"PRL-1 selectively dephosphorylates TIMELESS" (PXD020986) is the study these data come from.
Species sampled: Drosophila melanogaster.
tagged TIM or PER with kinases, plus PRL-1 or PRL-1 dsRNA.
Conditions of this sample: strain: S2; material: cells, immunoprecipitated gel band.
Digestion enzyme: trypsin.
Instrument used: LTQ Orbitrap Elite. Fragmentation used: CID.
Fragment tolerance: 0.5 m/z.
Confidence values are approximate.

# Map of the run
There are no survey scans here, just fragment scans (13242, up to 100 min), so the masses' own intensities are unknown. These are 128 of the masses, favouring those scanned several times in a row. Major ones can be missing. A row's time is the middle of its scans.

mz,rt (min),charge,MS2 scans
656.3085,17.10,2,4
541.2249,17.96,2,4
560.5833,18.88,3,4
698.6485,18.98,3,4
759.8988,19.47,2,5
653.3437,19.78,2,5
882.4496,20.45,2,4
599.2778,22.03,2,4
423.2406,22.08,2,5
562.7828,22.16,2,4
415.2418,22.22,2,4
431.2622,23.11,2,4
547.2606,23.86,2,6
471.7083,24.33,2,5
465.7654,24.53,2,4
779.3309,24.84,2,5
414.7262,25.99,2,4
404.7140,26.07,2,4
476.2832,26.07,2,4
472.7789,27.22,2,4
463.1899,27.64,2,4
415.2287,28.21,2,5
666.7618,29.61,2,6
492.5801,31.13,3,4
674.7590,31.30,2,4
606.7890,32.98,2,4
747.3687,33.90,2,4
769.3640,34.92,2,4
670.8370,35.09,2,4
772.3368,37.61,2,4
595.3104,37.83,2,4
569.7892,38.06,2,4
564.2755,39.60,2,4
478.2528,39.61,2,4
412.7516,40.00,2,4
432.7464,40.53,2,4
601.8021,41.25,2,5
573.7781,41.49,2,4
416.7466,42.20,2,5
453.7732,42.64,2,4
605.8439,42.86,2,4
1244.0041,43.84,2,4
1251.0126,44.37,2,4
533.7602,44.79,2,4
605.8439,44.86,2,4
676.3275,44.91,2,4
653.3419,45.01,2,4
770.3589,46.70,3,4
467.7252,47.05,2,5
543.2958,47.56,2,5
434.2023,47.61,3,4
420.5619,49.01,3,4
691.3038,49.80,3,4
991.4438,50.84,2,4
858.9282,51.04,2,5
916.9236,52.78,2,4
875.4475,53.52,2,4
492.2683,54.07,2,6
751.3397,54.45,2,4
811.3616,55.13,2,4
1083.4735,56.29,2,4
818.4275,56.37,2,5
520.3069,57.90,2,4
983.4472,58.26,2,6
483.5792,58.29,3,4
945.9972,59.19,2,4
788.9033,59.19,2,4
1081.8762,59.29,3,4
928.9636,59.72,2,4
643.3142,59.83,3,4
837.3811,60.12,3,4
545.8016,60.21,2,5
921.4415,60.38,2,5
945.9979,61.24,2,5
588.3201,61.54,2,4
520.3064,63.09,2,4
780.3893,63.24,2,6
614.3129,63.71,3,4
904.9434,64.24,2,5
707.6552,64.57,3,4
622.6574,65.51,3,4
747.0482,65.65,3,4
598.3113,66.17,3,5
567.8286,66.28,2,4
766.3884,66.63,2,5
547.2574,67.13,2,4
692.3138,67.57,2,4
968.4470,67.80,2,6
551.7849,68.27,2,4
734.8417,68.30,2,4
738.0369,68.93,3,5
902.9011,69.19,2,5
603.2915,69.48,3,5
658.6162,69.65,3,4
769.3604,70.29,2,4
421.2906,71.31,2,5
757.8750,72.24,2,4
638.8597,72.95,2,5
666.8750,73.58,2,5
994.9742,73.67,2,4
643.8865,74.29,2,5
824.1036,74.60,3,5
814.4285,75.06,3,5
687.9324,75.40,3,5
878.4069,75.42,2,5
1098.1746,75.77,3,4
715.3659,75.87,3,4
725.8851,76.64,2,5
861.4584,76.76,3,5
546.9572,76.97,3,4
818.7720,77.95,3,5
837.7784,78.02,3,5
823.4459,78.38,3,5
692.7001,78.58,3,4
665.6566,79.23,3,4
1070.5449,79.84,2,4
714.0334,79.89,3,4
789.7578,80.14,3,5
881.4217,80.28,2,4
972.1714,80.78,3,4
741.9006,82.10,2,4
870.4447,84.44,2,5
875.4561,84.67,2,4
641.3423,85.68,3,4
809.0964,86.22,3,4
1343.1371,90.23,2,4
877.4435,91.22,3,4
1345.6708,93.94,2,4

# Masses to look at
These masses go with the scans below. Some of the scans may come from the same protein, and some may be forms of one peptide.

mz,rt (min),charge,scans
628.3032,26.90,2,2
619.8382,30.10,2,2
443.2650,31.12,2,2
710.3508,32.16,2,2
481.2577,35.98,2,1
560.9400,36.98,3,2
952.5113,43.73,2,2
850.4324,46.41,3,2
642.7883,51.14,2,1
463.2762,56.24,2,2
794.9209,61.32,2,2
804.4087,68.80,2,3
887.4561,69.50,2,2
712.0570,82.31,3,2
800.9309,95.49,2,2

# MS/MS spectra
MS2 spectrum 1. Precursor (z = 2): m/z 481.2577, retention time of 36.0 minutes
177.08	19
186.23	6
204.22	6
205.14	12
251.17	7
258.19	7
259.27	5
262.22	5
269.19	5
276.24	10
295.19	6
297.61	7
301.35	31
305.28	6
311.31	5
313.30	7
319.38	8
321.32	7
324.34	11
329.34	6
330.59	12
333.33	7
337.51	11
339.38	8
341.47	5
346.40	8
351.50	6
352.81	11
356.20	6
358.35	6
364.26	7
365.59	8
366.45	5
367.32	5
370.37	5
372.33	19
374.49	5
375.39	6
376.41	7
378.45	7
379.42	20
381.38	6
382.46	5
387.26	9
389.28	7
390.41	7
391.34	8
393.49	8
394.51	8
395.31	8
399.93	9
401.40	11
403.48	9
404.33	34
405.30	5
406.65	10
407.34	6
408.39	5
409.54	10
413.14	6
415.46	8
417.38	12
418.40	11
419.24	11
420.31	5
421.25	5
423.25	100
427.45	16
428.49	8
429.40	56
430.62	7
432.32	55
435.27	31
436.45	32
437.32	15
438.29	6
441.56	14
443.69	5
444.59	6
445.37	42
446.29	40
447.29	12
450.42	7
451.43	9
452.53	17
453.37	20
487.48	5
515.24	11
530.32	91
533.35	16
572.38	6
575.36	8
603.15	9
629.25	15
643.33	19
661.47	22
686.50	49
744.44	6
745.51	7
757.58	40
Match: GFAGVTGAPGK
Probability: 0.99
From: Collagen alpha-1(IV) chain (Col4a1, P08120)
Peak assignments: y2-H2O = 186.23; y2 = 204.22; b2 = 205.14; b3-H2O = 258.19; b3 = 276.24; y3 = 301.35; a4 = 305.28; b4 = 333.33; y4 = 372.33; y9++ = 379.42; y5 = 429.40; b5 = 432.32; y6 = 530.32; b6 = 533.35; b7-H2O = 572.38; b8-H2O = 643.33; b8 = 661.47; y8 = 686.50; y9 = 757.58

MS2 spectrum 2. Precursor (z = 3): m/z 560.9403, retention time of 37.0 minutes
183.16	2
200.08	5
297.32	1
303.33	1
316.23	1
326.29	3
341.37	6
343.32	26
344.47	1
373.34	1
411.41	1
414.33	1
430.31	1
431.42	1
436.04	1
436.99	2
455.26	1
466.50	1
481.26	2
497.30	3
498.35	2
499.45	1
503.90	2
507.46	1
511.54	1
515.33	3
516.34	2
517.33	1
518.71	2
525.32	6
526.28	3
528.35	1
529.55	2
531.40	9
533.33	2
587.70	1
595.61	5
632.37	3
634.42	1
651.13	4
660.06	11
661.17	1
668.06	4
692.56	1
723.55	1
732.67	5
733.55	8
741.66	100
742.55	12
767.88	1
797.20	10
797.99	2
Match: TGGSGMGATSSTILPSEK
Probability: 0.50
From: LMBR1 domain-containing protein 2 homolog (CG8135, Q8MRQ4), if the peptide is right
Peak assignments: y9++ = 481.26; b15++ = 660.06; y15++ = 733.55

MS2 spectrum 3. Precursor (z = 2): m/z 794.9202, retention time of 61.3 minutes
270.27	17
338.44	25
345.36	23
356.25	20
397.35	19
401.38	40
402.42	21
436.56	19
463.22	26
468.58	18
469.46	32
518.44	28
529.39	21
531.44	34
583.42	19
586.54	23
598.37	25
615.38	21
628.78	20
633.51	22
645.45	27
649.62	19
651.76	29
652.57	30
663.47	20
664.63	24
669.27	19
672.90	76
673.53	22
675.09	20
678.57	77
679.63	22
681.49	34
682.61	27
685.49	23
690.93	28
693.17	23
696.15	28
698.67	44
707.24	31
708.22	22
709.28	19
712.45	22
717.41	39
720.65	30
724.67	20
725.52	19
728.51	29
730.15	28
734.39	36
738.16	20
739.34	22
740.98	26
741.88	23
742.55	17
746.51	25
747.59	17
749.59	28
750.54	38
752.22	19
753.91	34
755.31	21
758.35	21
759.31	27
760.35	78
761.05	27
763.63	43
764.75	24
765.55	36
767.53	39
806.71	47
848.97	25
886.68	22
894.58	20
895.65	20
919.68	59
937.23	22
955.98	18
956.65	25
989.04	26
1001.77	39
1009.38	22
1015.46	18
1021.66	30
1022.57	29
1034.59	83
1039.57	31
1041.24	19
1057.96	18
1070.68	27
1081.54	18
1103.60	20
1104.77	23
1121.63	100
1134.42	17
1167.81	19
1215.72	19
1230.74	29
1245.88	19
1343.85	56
Match: LLQLSDLQM(ox)ADVAR
Probability: 0.99
From: U5 small nuclear ribonucleoprotein 200 kDa helicase (Brr2, Q9VUV9)
Peak assignments: b3-NH3 = 338.44; y3 = 345.36; b4 = 468.58; y5 = 531.44; b6-H2O = 652.57; y6 = 678.57; y6 13C = 679.63; b7-H2O = 765.55; y7 = 806.71; y8 = 919.68; y9 = 1034.59; y10 = 1121.63; b12 = 1343.85

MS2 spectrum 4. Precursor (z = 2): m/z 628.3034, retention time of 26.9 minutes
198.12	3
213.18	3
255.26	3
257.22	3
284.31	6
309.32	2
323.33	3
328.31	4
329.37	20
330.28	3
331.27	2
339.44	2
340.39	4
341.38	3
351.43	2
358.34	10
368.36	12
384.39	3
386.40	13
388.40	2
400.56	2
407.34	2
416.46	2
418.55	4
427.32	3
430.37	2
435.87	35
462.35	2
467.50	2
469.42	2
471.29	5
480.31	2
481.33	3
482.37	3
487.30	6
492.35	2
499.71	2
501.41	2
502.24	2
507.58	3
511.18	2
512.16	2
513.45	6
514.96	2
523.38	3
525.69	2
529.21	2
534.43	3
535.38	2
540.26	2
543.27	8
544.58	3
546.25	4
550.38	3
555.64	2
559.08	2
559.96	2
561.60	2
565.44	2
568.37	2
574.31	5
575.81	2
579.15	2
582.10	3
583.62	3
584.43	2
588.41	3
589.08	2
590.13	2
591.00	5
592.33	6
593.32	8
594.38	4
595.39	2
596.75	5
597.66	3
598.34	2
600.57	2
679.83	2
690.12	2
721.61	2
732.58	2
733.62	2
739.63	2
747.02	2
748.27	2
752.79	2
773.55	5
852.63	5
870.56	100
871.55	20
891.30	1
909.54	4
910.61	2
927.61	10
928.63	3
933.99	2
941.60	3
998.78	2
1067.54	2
Match: GLSGAPGNDGTPGR
Probability: 0.99
From: Collagen alpha-1(IV) chain (Col4a1, P08120)
Peak assignments: y3 = 329.37; a5 = 358.34; b5-H2O = 368.36; b5 = 386.40; y4 = 430.37; y9++ = 435.87; y5-H2O = 469.42; y12++ = 543.27; y8 = 773.55; y9-H2O = 852.63; y9 = 870.56; y9 13C = 871.55; b11-H2O = 909.54; b11 = 927.61; b11 13C = 928.63; y10 = 941.60

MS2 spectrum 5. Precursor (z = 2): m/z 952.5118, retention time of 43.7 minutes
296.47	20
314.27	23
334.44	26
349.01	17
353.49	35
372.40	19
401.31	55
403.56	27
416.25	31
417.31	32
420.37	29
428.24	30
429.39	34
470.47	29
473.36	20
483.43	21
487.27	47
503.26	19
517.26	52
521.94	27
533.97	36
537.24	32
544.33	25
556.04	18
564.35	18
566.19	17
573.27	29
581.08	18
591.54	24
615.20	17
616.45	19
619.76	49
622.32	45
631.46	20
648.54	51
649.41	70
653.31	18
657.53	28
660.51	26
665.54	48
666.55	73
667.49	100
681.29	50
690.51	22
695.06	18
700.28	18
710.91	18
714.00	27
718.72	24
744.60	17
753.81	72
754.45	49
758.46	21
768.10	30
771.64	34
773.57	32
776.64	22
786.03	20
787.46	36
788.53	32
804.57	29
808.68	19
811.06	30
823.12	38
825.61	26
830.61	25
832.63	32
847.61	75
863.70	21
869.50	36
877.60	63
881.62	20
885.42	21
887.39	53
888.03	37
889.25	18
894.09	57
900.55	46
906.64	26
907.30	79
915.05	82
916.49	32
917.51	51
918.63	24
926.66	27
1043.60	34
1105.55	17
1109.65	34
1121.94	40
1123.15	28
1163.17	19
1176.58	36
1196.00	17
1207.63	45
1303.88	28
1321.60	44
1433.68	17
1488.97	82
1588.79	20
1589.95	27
Match: no peptide assigned

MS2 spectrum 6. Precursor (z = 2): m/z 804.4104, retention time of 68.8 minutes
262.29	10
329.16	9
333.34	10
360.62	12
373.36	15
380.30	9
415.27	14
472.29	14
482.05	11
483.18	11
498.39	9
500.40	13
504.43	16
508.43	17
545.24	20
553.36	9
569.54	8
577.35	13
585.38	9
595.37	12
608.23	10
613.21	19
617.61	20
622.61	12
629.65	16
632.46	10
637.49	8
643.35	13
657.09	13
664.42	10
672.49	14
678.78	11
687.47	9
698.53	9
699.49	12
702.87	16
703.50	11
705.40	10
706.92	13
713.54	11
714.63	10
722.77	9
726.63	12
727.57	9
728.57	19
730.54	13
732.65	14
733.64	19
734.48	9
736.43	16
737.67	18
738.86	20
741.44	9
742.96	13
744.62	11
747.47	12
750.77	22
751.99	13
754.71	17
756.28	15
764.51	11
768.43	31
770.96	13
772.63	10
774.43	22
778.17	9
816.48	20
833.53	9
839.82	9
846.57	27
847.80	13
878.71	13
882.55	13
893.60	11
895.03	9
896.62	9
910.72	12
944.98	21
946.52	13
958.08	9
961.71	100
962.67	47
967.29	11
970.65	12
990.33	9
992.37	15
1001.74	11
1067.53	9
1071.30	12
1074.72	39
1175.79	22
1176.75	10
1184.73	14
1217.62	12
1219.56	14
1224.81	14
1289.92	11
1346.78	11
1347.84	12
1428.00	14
Match: unidentified

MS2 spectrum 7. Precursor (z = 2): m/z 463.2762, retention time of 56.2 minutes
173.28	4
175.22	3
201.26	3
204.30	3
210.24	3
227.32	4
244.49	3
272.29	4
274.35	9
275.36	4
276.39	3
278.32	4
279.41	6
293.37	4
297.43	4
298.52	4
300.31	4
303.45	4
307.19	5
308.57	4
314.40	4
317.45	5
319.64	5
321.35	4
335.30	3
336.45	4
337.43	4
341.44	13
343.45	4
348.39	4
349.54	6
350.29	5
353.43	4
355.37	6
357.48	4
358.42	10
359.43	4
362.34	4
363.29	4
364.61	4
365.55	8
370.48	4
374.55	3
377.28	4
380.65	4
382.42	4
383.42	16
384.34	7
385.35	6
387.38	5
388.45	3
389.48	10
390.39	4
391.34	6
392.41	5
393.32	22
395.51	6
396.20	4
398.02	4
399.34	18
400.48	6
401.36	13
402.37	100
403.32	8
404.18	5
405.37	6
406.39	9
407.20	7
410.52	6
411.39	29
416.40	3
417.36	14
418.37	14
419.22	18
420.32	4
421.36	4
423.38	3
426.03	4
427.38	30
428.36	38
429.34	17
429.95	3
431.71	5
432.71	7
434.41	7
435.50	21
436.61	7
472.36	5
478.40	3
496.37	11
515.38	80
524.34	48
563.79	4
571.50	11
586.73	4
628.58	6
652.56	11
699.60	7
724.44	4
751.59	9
Match: none found

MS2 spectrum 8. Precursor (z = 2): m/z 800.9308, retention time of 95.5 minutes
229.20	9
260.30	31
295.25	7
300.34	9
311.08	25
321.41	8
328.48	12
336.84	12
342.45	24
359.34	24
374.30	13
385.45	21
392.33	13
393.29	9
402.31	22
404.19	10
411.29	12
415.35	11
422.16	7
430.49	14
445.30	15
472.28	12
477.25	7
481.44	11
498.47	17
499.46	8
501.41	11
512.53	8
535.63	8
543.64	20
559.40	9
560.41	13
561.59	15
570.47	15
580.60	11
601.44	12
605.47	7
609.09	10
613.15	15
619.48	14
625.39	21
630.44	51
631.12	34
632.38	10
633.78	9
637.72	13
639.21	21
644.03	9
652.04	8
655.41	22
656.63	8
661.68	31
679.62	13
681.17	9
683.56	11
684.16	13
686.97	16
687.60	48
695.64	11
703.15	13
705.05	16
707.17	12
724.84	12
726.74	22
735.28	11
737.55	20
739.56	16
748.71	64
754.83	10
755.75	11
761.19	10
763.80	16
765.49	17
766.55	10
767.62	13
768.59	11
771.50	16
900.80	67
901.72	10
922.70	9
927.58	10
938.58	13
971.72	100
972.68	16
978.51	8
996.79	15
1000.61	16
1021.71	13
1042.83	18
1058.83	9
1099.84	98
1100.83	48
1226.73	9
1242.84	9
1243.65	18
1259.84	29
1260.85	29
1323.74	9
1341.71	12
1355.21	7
Match: DILC(cam)GAADEILAVLK
Probability: 0.99
From: U5 small nuclear ribonucleoprotein 200 kDa helicase (Brr2, Q9VUV9)
Peak assignments: b2 = 229.20; y2 = 260.30; b3 = 342.45; y3 = 359.34; y4 = 430.49; y5 = 543.64; b5 = 559.40; b6 = 630.44; b7-H2O = 683.56; y8 = 900.80; y8 13C = 901.72; b9-H2O = 927.58; y9 = 971.72; y9 13C = 972.68; y10 = 1042.83; b10 = 1058.83; y11 = 1099.84; y11 13C = 1100.83; b12 or y12-NH3 = 1242.84; y12 = 1259.84; y12 13C = 1260.85; b13-H2O = 1323.74; b13 = 1341.71

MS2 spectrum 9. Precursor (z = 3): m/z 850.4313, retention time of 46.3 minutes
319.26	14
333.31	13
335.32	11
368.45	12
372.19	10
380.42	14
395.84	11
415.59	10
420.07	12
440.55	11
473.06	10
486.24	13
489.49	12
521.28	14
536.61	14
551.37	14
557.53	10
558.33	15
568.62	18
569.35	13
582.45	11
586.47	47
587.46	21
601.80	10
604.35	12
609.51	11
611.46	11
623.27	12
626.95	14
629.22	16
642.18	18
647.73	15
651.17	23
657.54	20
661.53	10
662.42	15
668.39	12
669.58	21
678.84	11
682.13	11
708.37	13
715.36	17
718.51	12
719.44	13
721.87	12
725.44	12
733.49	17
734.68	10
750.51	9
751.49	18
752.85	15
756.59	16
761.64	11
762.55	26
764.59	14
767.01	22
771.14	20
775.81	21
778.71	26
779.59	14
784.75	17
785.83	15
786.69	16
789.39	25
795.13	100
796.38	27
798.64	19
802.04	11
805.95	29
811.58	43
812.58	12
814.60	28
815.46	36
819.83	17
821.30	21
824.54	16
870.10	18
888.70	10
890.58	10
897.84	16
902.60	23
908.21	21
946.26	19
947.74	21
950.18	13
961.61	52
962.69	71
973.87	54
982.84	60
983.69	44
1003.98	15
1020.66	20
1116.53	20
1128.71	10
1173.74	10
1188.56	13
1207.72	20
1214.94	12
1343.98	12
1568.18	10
Match: GSPGLHGQAGVPGVQGPAGNPGAPGIN(deam)GK
Probability: 0.80
From: Collagen alpha-1(IV) chain (Col4a1, P08120), if the peptide is right
Peak assignments: y3 = 319.26; y5 = 489.49; y6 = 586.47; y6 13C = 587.46; y14++ = 604.35; y7 = 657.54; y15++ = 668.39; b18++ = 784.75; y18++ = 795.13; y9 = 811.58; y9 13C = 812.58; b20++ = 870.10; b11 = 961.61; b23-H2O++ = 973.87; b23++ = 982.84; b27++ = 1173.74; y14 = 1207.72

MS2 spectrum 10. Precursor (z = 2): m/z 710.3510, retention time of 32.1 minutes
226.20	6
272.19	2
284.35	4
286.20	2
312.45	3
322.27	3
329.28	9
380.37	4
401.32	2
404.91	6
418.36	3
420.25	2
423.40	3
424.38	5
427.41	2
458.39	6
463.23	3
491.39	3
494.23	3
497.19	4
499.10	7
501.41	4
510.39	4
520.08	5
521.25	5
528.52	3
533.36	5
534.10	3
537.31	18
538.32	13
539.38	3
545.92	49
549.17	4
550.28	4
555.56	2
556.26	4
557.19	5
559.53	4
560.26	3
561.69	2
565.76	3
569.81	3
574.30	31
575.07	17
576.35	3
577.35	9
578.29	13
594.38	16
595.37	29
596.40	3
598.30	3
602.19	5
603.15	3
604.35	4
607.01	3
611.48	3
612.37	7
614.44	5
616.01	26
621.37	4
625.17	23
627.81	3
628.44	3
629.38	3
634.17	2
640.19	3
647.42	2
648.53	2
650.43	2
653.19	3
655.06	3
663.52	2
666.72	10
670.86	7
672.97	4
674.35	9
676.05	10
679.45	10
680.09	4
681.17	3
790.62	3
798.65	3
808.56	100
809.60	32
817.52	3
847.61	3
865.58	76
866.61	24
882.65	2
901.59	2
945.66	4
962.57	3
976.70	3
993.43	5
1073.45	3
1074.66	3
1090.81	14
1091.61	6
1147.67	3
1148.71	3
Match: GNTGPQGPPGVEGPR
Probability: 0.99
From: Collagen alpha-1(IV) chain (Col4a1, P08120)
Peak assignments: y2 = 272.19; y3 = 329.28; y4 = 458.39; b6-H2O = 537.31; y11++ = 545.92; y12++ = 574.30; b7-H2O = 594.38; b7-NH3 = 595.37; b7 = 612.37; y6 = 614.44; y13-H2O++ = 616.01; y13++ = 625.17; y8-H2O = 790.62; y8 = 808.56; y8 13C = 809.60; y9-H2O = 847.61; y9 = 865.58; y9 13C = 866.61; b11 = 962.57; y11 = 1090.81; y12 = 1147.67

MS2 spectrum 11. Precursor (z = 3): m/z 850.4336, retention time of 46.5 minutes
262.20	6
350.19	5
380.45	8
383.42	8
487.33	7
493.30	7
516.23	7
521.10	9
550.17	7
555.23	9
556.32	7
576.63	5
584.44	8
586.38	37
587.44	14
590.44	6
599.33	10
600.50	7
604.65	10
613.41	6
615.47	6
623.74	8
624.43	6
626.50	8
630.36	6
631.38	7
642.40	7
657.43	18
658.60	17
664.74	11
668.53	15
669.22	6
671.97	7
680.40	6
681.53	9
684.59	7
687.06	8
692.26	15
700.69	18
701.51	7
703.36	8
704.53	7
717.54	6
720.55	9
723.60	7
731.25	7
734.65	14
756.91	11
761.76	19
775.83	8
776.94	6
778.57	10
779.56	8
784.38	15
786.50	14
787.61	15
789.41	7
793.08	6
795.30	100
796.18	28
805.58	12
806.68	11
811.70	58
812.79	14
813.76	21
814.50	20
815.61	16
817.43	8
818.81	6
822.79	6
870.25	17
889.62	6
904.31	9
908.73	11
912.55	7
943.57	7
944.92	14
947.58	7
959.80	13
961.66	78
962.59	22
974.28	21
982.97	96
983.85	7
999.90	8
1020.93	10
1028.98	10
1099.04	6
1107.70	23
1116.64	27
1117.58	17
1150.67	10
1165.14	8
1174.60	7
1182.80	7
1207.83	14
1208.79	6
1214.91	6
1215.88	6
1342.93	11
Match: GSPGLHGQAGVPGVQGPAGNPGAPGIN(deam)GK
Probability: 0.70
From: Collagen alpha-1(IV) chain (Col4a1, P08120), if the peptide is right
Peak assignments: y6 = 586.38; y6 13C = 587.44; y14++ = 604.65; y7 = 657.43; y15++ = 668.53; b15++ = 671.97; b16++ = 700.69; b8-NH3 = 717.54; b8 = 734.65; b9-H2O = 787.61; y18++ = 795.30; b9 = 805.58; y9 = 811.70; y9 13C = 812.79; b20++ = 870.25; y21++ or y10-NH3 = 908.73; b11-H2O = 943.57; b11 = 961.66; b11 13C = 962.59; b23++ = 982.97; y13 = 1150.67; y14 = 1207.83; y14 13C = 1208.79; b14 = 1214.91; b14 13C = 1215.88; b15 = 1342.93

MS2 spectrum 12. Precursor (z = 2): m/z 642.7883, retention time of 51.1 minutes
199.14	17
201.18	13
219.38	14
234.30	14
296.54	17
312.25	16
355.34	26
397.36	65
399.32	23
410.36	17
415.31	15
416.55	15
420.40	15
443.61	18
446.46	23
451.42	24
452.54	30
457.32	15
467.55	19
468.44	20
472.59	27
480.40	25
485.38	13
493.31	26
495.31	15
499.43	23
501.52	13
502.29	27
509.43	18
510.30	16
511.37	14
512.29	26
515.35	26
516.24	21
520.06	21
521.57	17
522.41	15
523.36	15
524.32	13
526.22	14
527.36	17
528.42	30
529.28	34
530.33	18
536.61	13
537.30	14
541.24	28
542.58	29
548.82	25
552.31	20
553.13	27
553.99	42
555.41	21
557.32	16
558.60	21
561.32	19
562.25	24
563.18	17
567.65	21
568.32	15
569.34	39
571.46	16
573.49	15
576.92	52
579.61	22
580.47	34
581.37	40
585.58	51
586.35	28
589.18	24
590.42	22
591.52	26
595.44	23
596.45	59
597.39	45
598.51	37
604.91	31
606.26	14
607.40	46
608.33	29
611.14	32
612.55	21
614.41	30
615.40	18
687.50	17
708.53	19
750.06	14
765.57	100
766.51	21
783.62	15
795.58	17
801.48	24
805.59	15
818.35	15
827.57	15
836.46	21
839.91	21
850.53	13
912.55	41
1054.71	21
Match: not identified

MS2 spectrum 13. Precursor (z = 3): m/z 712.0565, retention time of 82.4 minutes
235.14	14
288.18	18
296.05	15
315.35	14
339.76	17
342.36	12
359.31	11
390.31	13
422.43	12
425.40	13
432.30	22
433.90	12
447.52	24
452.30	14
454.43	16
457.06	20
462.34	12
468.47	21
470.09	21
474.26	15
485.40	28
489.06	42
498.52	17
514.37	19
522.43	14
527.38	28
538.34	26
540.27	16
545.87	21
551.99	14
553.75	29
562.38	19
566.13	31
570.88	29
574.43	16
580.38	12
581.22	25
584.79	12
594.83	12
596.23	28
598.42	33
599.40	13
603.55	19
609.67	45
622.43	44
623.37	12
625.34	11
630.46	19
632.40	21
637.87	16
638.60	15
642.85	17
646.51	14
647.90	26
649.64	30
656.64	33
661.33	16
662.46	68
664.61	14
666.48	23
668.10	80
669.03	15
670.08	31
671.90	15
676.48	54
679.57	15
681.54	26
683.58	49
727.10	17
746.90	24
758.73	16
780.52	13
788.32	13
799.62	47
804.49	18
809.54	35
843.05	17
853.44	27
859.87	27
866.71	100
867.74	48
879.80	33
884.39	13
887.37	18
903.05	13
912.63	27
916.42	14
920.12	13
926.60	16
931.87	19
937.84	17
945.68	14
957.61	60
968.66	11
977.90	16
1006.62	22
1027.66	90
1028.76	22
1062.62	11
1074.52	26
Match: NM(ox)PPTELLDLQPLPISALR
Probability: 0.85
From: U5 small nuclear ribonucleoprotein 200 kDa helicase (Brr2, Q9VUV9)
Peak assignments: y2 = 288.18; y3-NH3 or b3-NH3 = 342.36; y3 or b3 = 359.31; b9++ = 514.37; y6 = 656.64; b12++ = 683.58; b7 = 799.62; y8 = 866.71; y8 13C = 867.74; b16-H2O++ or y16-H2O++ = 879.80; b8 = 912.63; b9 = 1027.66; b9 13C = 1028.76

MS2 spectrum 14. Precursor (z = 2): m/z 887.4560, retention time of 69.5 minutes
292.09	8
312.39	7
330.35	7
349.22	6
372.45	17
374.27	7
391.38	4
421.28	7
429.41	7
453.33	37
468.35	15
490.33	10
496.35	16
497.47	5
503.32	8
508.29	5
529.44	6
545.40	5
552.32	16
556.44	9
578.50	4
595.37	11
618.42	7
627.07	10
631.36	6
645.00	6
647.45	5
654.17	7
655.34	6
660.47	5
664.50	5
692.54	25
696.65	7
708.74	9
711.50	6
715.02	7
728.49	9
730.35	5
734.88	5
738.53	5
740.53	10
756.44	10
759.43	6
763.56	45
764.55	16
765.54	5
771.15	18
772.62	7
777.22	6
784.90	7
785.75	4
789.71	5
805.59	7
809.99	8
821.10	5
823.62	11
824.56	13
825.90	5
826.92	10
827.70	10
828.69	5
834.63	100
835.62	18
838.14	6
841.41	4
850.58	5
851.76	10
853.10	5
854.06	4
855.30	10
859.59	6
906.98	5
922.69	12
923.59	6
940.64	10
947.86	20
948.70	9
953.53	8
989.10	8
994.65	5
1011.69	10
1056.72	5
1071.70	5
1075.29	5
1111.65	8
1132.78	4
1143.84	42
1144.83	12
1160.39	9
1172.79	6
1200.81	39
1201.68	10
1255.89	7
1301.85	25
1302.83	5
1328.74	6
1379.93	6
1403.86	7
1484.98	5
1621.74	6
Match: EDEVTGPVIAPFFPQK
Probability: 0.99
From: U5 small nuclear ribonucleoprotein 200 kDa helicase (Brr2, Q9VUV9)
Peak assignments: y3 = 372.45; b3 = 374.27; b5-H2O = 556.44; b6 = 631.36; b7 = 728.49; y6 = 763.56; y6 13C = 764.55; y7 = 834.63; y7 13C = 835.62; b9-H2O = 922.69; b9-H2O 13C = 923.59; b9 = 940.64; y8 = 947.86; y8 13C = 948.70; b10 = 1011.69; y10 = 1143.84; y10 13C = 1144.83; y11 = 1200.81; y11 13C = 1201.68; b12 = 1255.89; y12 = 1301.85; y12 13C = 1302.83

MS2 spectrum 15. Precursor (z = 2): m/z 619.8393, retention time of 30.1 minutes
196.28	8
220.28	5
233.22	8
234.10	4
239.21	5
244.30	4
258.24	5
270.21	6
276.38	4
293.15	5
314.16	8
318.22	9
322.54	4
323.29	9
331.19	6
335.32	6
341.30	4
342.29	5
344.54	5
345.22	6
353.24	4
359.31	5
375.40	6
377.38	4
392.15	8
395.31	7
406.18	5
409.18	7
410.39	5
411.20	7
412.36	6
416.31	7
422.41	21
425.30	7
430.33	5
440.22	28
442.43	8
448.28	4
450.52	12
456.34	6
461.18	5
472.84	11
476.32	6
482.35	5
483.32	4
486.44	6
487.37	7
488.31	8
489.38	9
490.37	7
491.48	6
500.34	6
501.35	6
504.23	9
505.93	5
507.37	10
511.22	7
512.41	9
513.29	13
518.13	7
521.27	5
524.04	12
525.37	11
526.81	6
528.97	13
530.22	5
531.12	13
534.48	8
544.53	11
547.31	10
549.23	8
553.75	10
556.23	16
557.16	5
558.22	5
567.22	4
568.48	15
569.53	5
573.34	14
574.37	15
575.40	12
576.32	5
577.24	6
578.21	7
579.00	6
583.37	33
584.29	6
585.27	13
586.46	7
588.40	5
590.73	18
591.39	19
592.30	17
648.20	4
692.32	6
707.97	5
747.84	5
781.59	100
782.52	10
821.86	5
Match: AVTSVPQPQPSK
Probability: 0.90
From: Serine/threonine-protein kinase PRP4 homolog (Prp4k, X2JAG8)
Peak assignments: b4 = 359.31; b5-H2O = 440.22; y5 = 556.23; y5 13C = 557.16; y7 = 781.59; y7 13C = 782.52

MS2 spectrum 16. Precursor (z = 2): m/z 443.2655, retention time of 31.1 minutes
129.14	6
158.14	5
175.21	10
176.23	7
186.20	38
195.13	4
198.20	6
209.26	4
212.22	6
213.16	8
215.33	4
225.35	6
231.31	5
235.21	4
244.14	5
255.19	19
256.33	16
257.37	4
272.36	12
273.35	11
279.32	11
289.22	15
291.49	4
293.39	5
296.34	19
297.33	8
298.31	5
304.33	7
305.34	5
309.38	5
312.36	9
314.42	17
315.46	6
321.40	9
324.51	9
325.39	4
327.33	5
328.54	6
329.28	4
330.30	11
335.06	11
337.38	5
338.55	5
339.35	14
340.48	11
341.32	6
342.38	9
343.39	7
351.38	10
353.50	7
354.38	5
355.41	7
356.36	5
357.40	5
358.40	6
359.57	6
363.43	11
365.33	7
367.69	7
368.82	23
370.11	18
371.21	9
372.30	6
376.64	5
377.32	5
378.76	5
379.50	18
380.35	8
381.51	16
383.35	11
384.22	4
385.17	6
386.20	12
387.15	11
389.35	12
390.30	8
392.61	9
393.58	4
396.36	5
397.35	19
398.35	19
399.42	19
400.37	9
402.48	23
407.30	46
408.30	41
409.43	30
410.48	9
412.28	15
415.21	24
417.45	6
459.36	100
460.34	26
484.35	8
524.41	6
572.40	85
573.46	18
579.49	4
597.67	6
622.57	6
Match: GAGKIGLGGR
Probability: 0.99
From: Keratin, type I cytoskeletal 9 (KRT9, P35527, Homo sapiens) (or a close relative), a common contaminant
Peak assignments: b2 = 129.14; y1 = 175.21; b3 = 186.20; y3 = 289.22; b4-H2O = 296.34; y8++ = 379.50; y4 = 402.48; y5 = 459.36; y5 13C = 460.34; b6 = 484.35; y6 = 572.40; y6 13C = 573.46; b7-H2O = 579.49

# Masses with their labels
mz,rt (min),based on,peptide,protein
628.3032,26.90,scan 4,GLSGAPGNDGTPGR,Col4a1
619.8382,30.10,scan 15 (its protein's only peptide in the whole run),AVTSVPQPQPSK,Prp4k (rests on one peptide)
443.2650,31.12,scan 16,GAGKIGLGGR,"KRT9 of Homo sapiens (or a close relative), a contaminant"
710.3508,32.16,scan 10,GNTGPQGPPGVEGPR,Col4a1
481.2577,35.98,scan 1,GFAGVTGAPGK,Col4a1
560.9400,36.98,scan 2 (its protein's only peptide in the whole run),TGGSGMGATSSTILPSEK (uncertain),"CG8135, if the peptide is right (rests on one peptide)"
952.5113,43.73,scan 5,not assigned,-
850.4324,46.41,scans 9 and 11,GSPGLHGQAGVPGVQGPAGNPGAPGIN(deam)GK (uncertain),"Col4a1, if the peptide is right"
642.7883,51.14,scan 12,not assigned,-
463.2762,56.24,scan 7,not assigned,-
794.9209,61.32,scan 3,LLQLSDLQM(ox)ADVAR,Brr2
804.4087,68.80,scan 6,not assigned,-
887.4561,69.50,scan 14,EDEVTGPVIAPFFPQK,Brr2
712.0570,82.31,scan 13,NM(ox)PPTELLDLQPLPISALR,Brr2
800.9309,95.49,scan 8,DILC(cam)GAADEILAVLK,Brr2

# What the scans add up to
- Scans 1, 4 and 10: 3 peptides of Collagen alpha-1(IV) chain (Col4a1, P08120). These scans cover residues 693-706, 792-806 and 968-978 of its 1779 residues. Scans 9 and 11 may belong here too.
- Scans 3, 8, 13 and 14: 4 peptides of U5 small nuclear ribonucleoprotein 200 kDa helicase (Brr2, Q9VUV9). These scans cover residues 130-144, 1295-1313, 2000-2013 and 2048-2063 of its 2142 residues.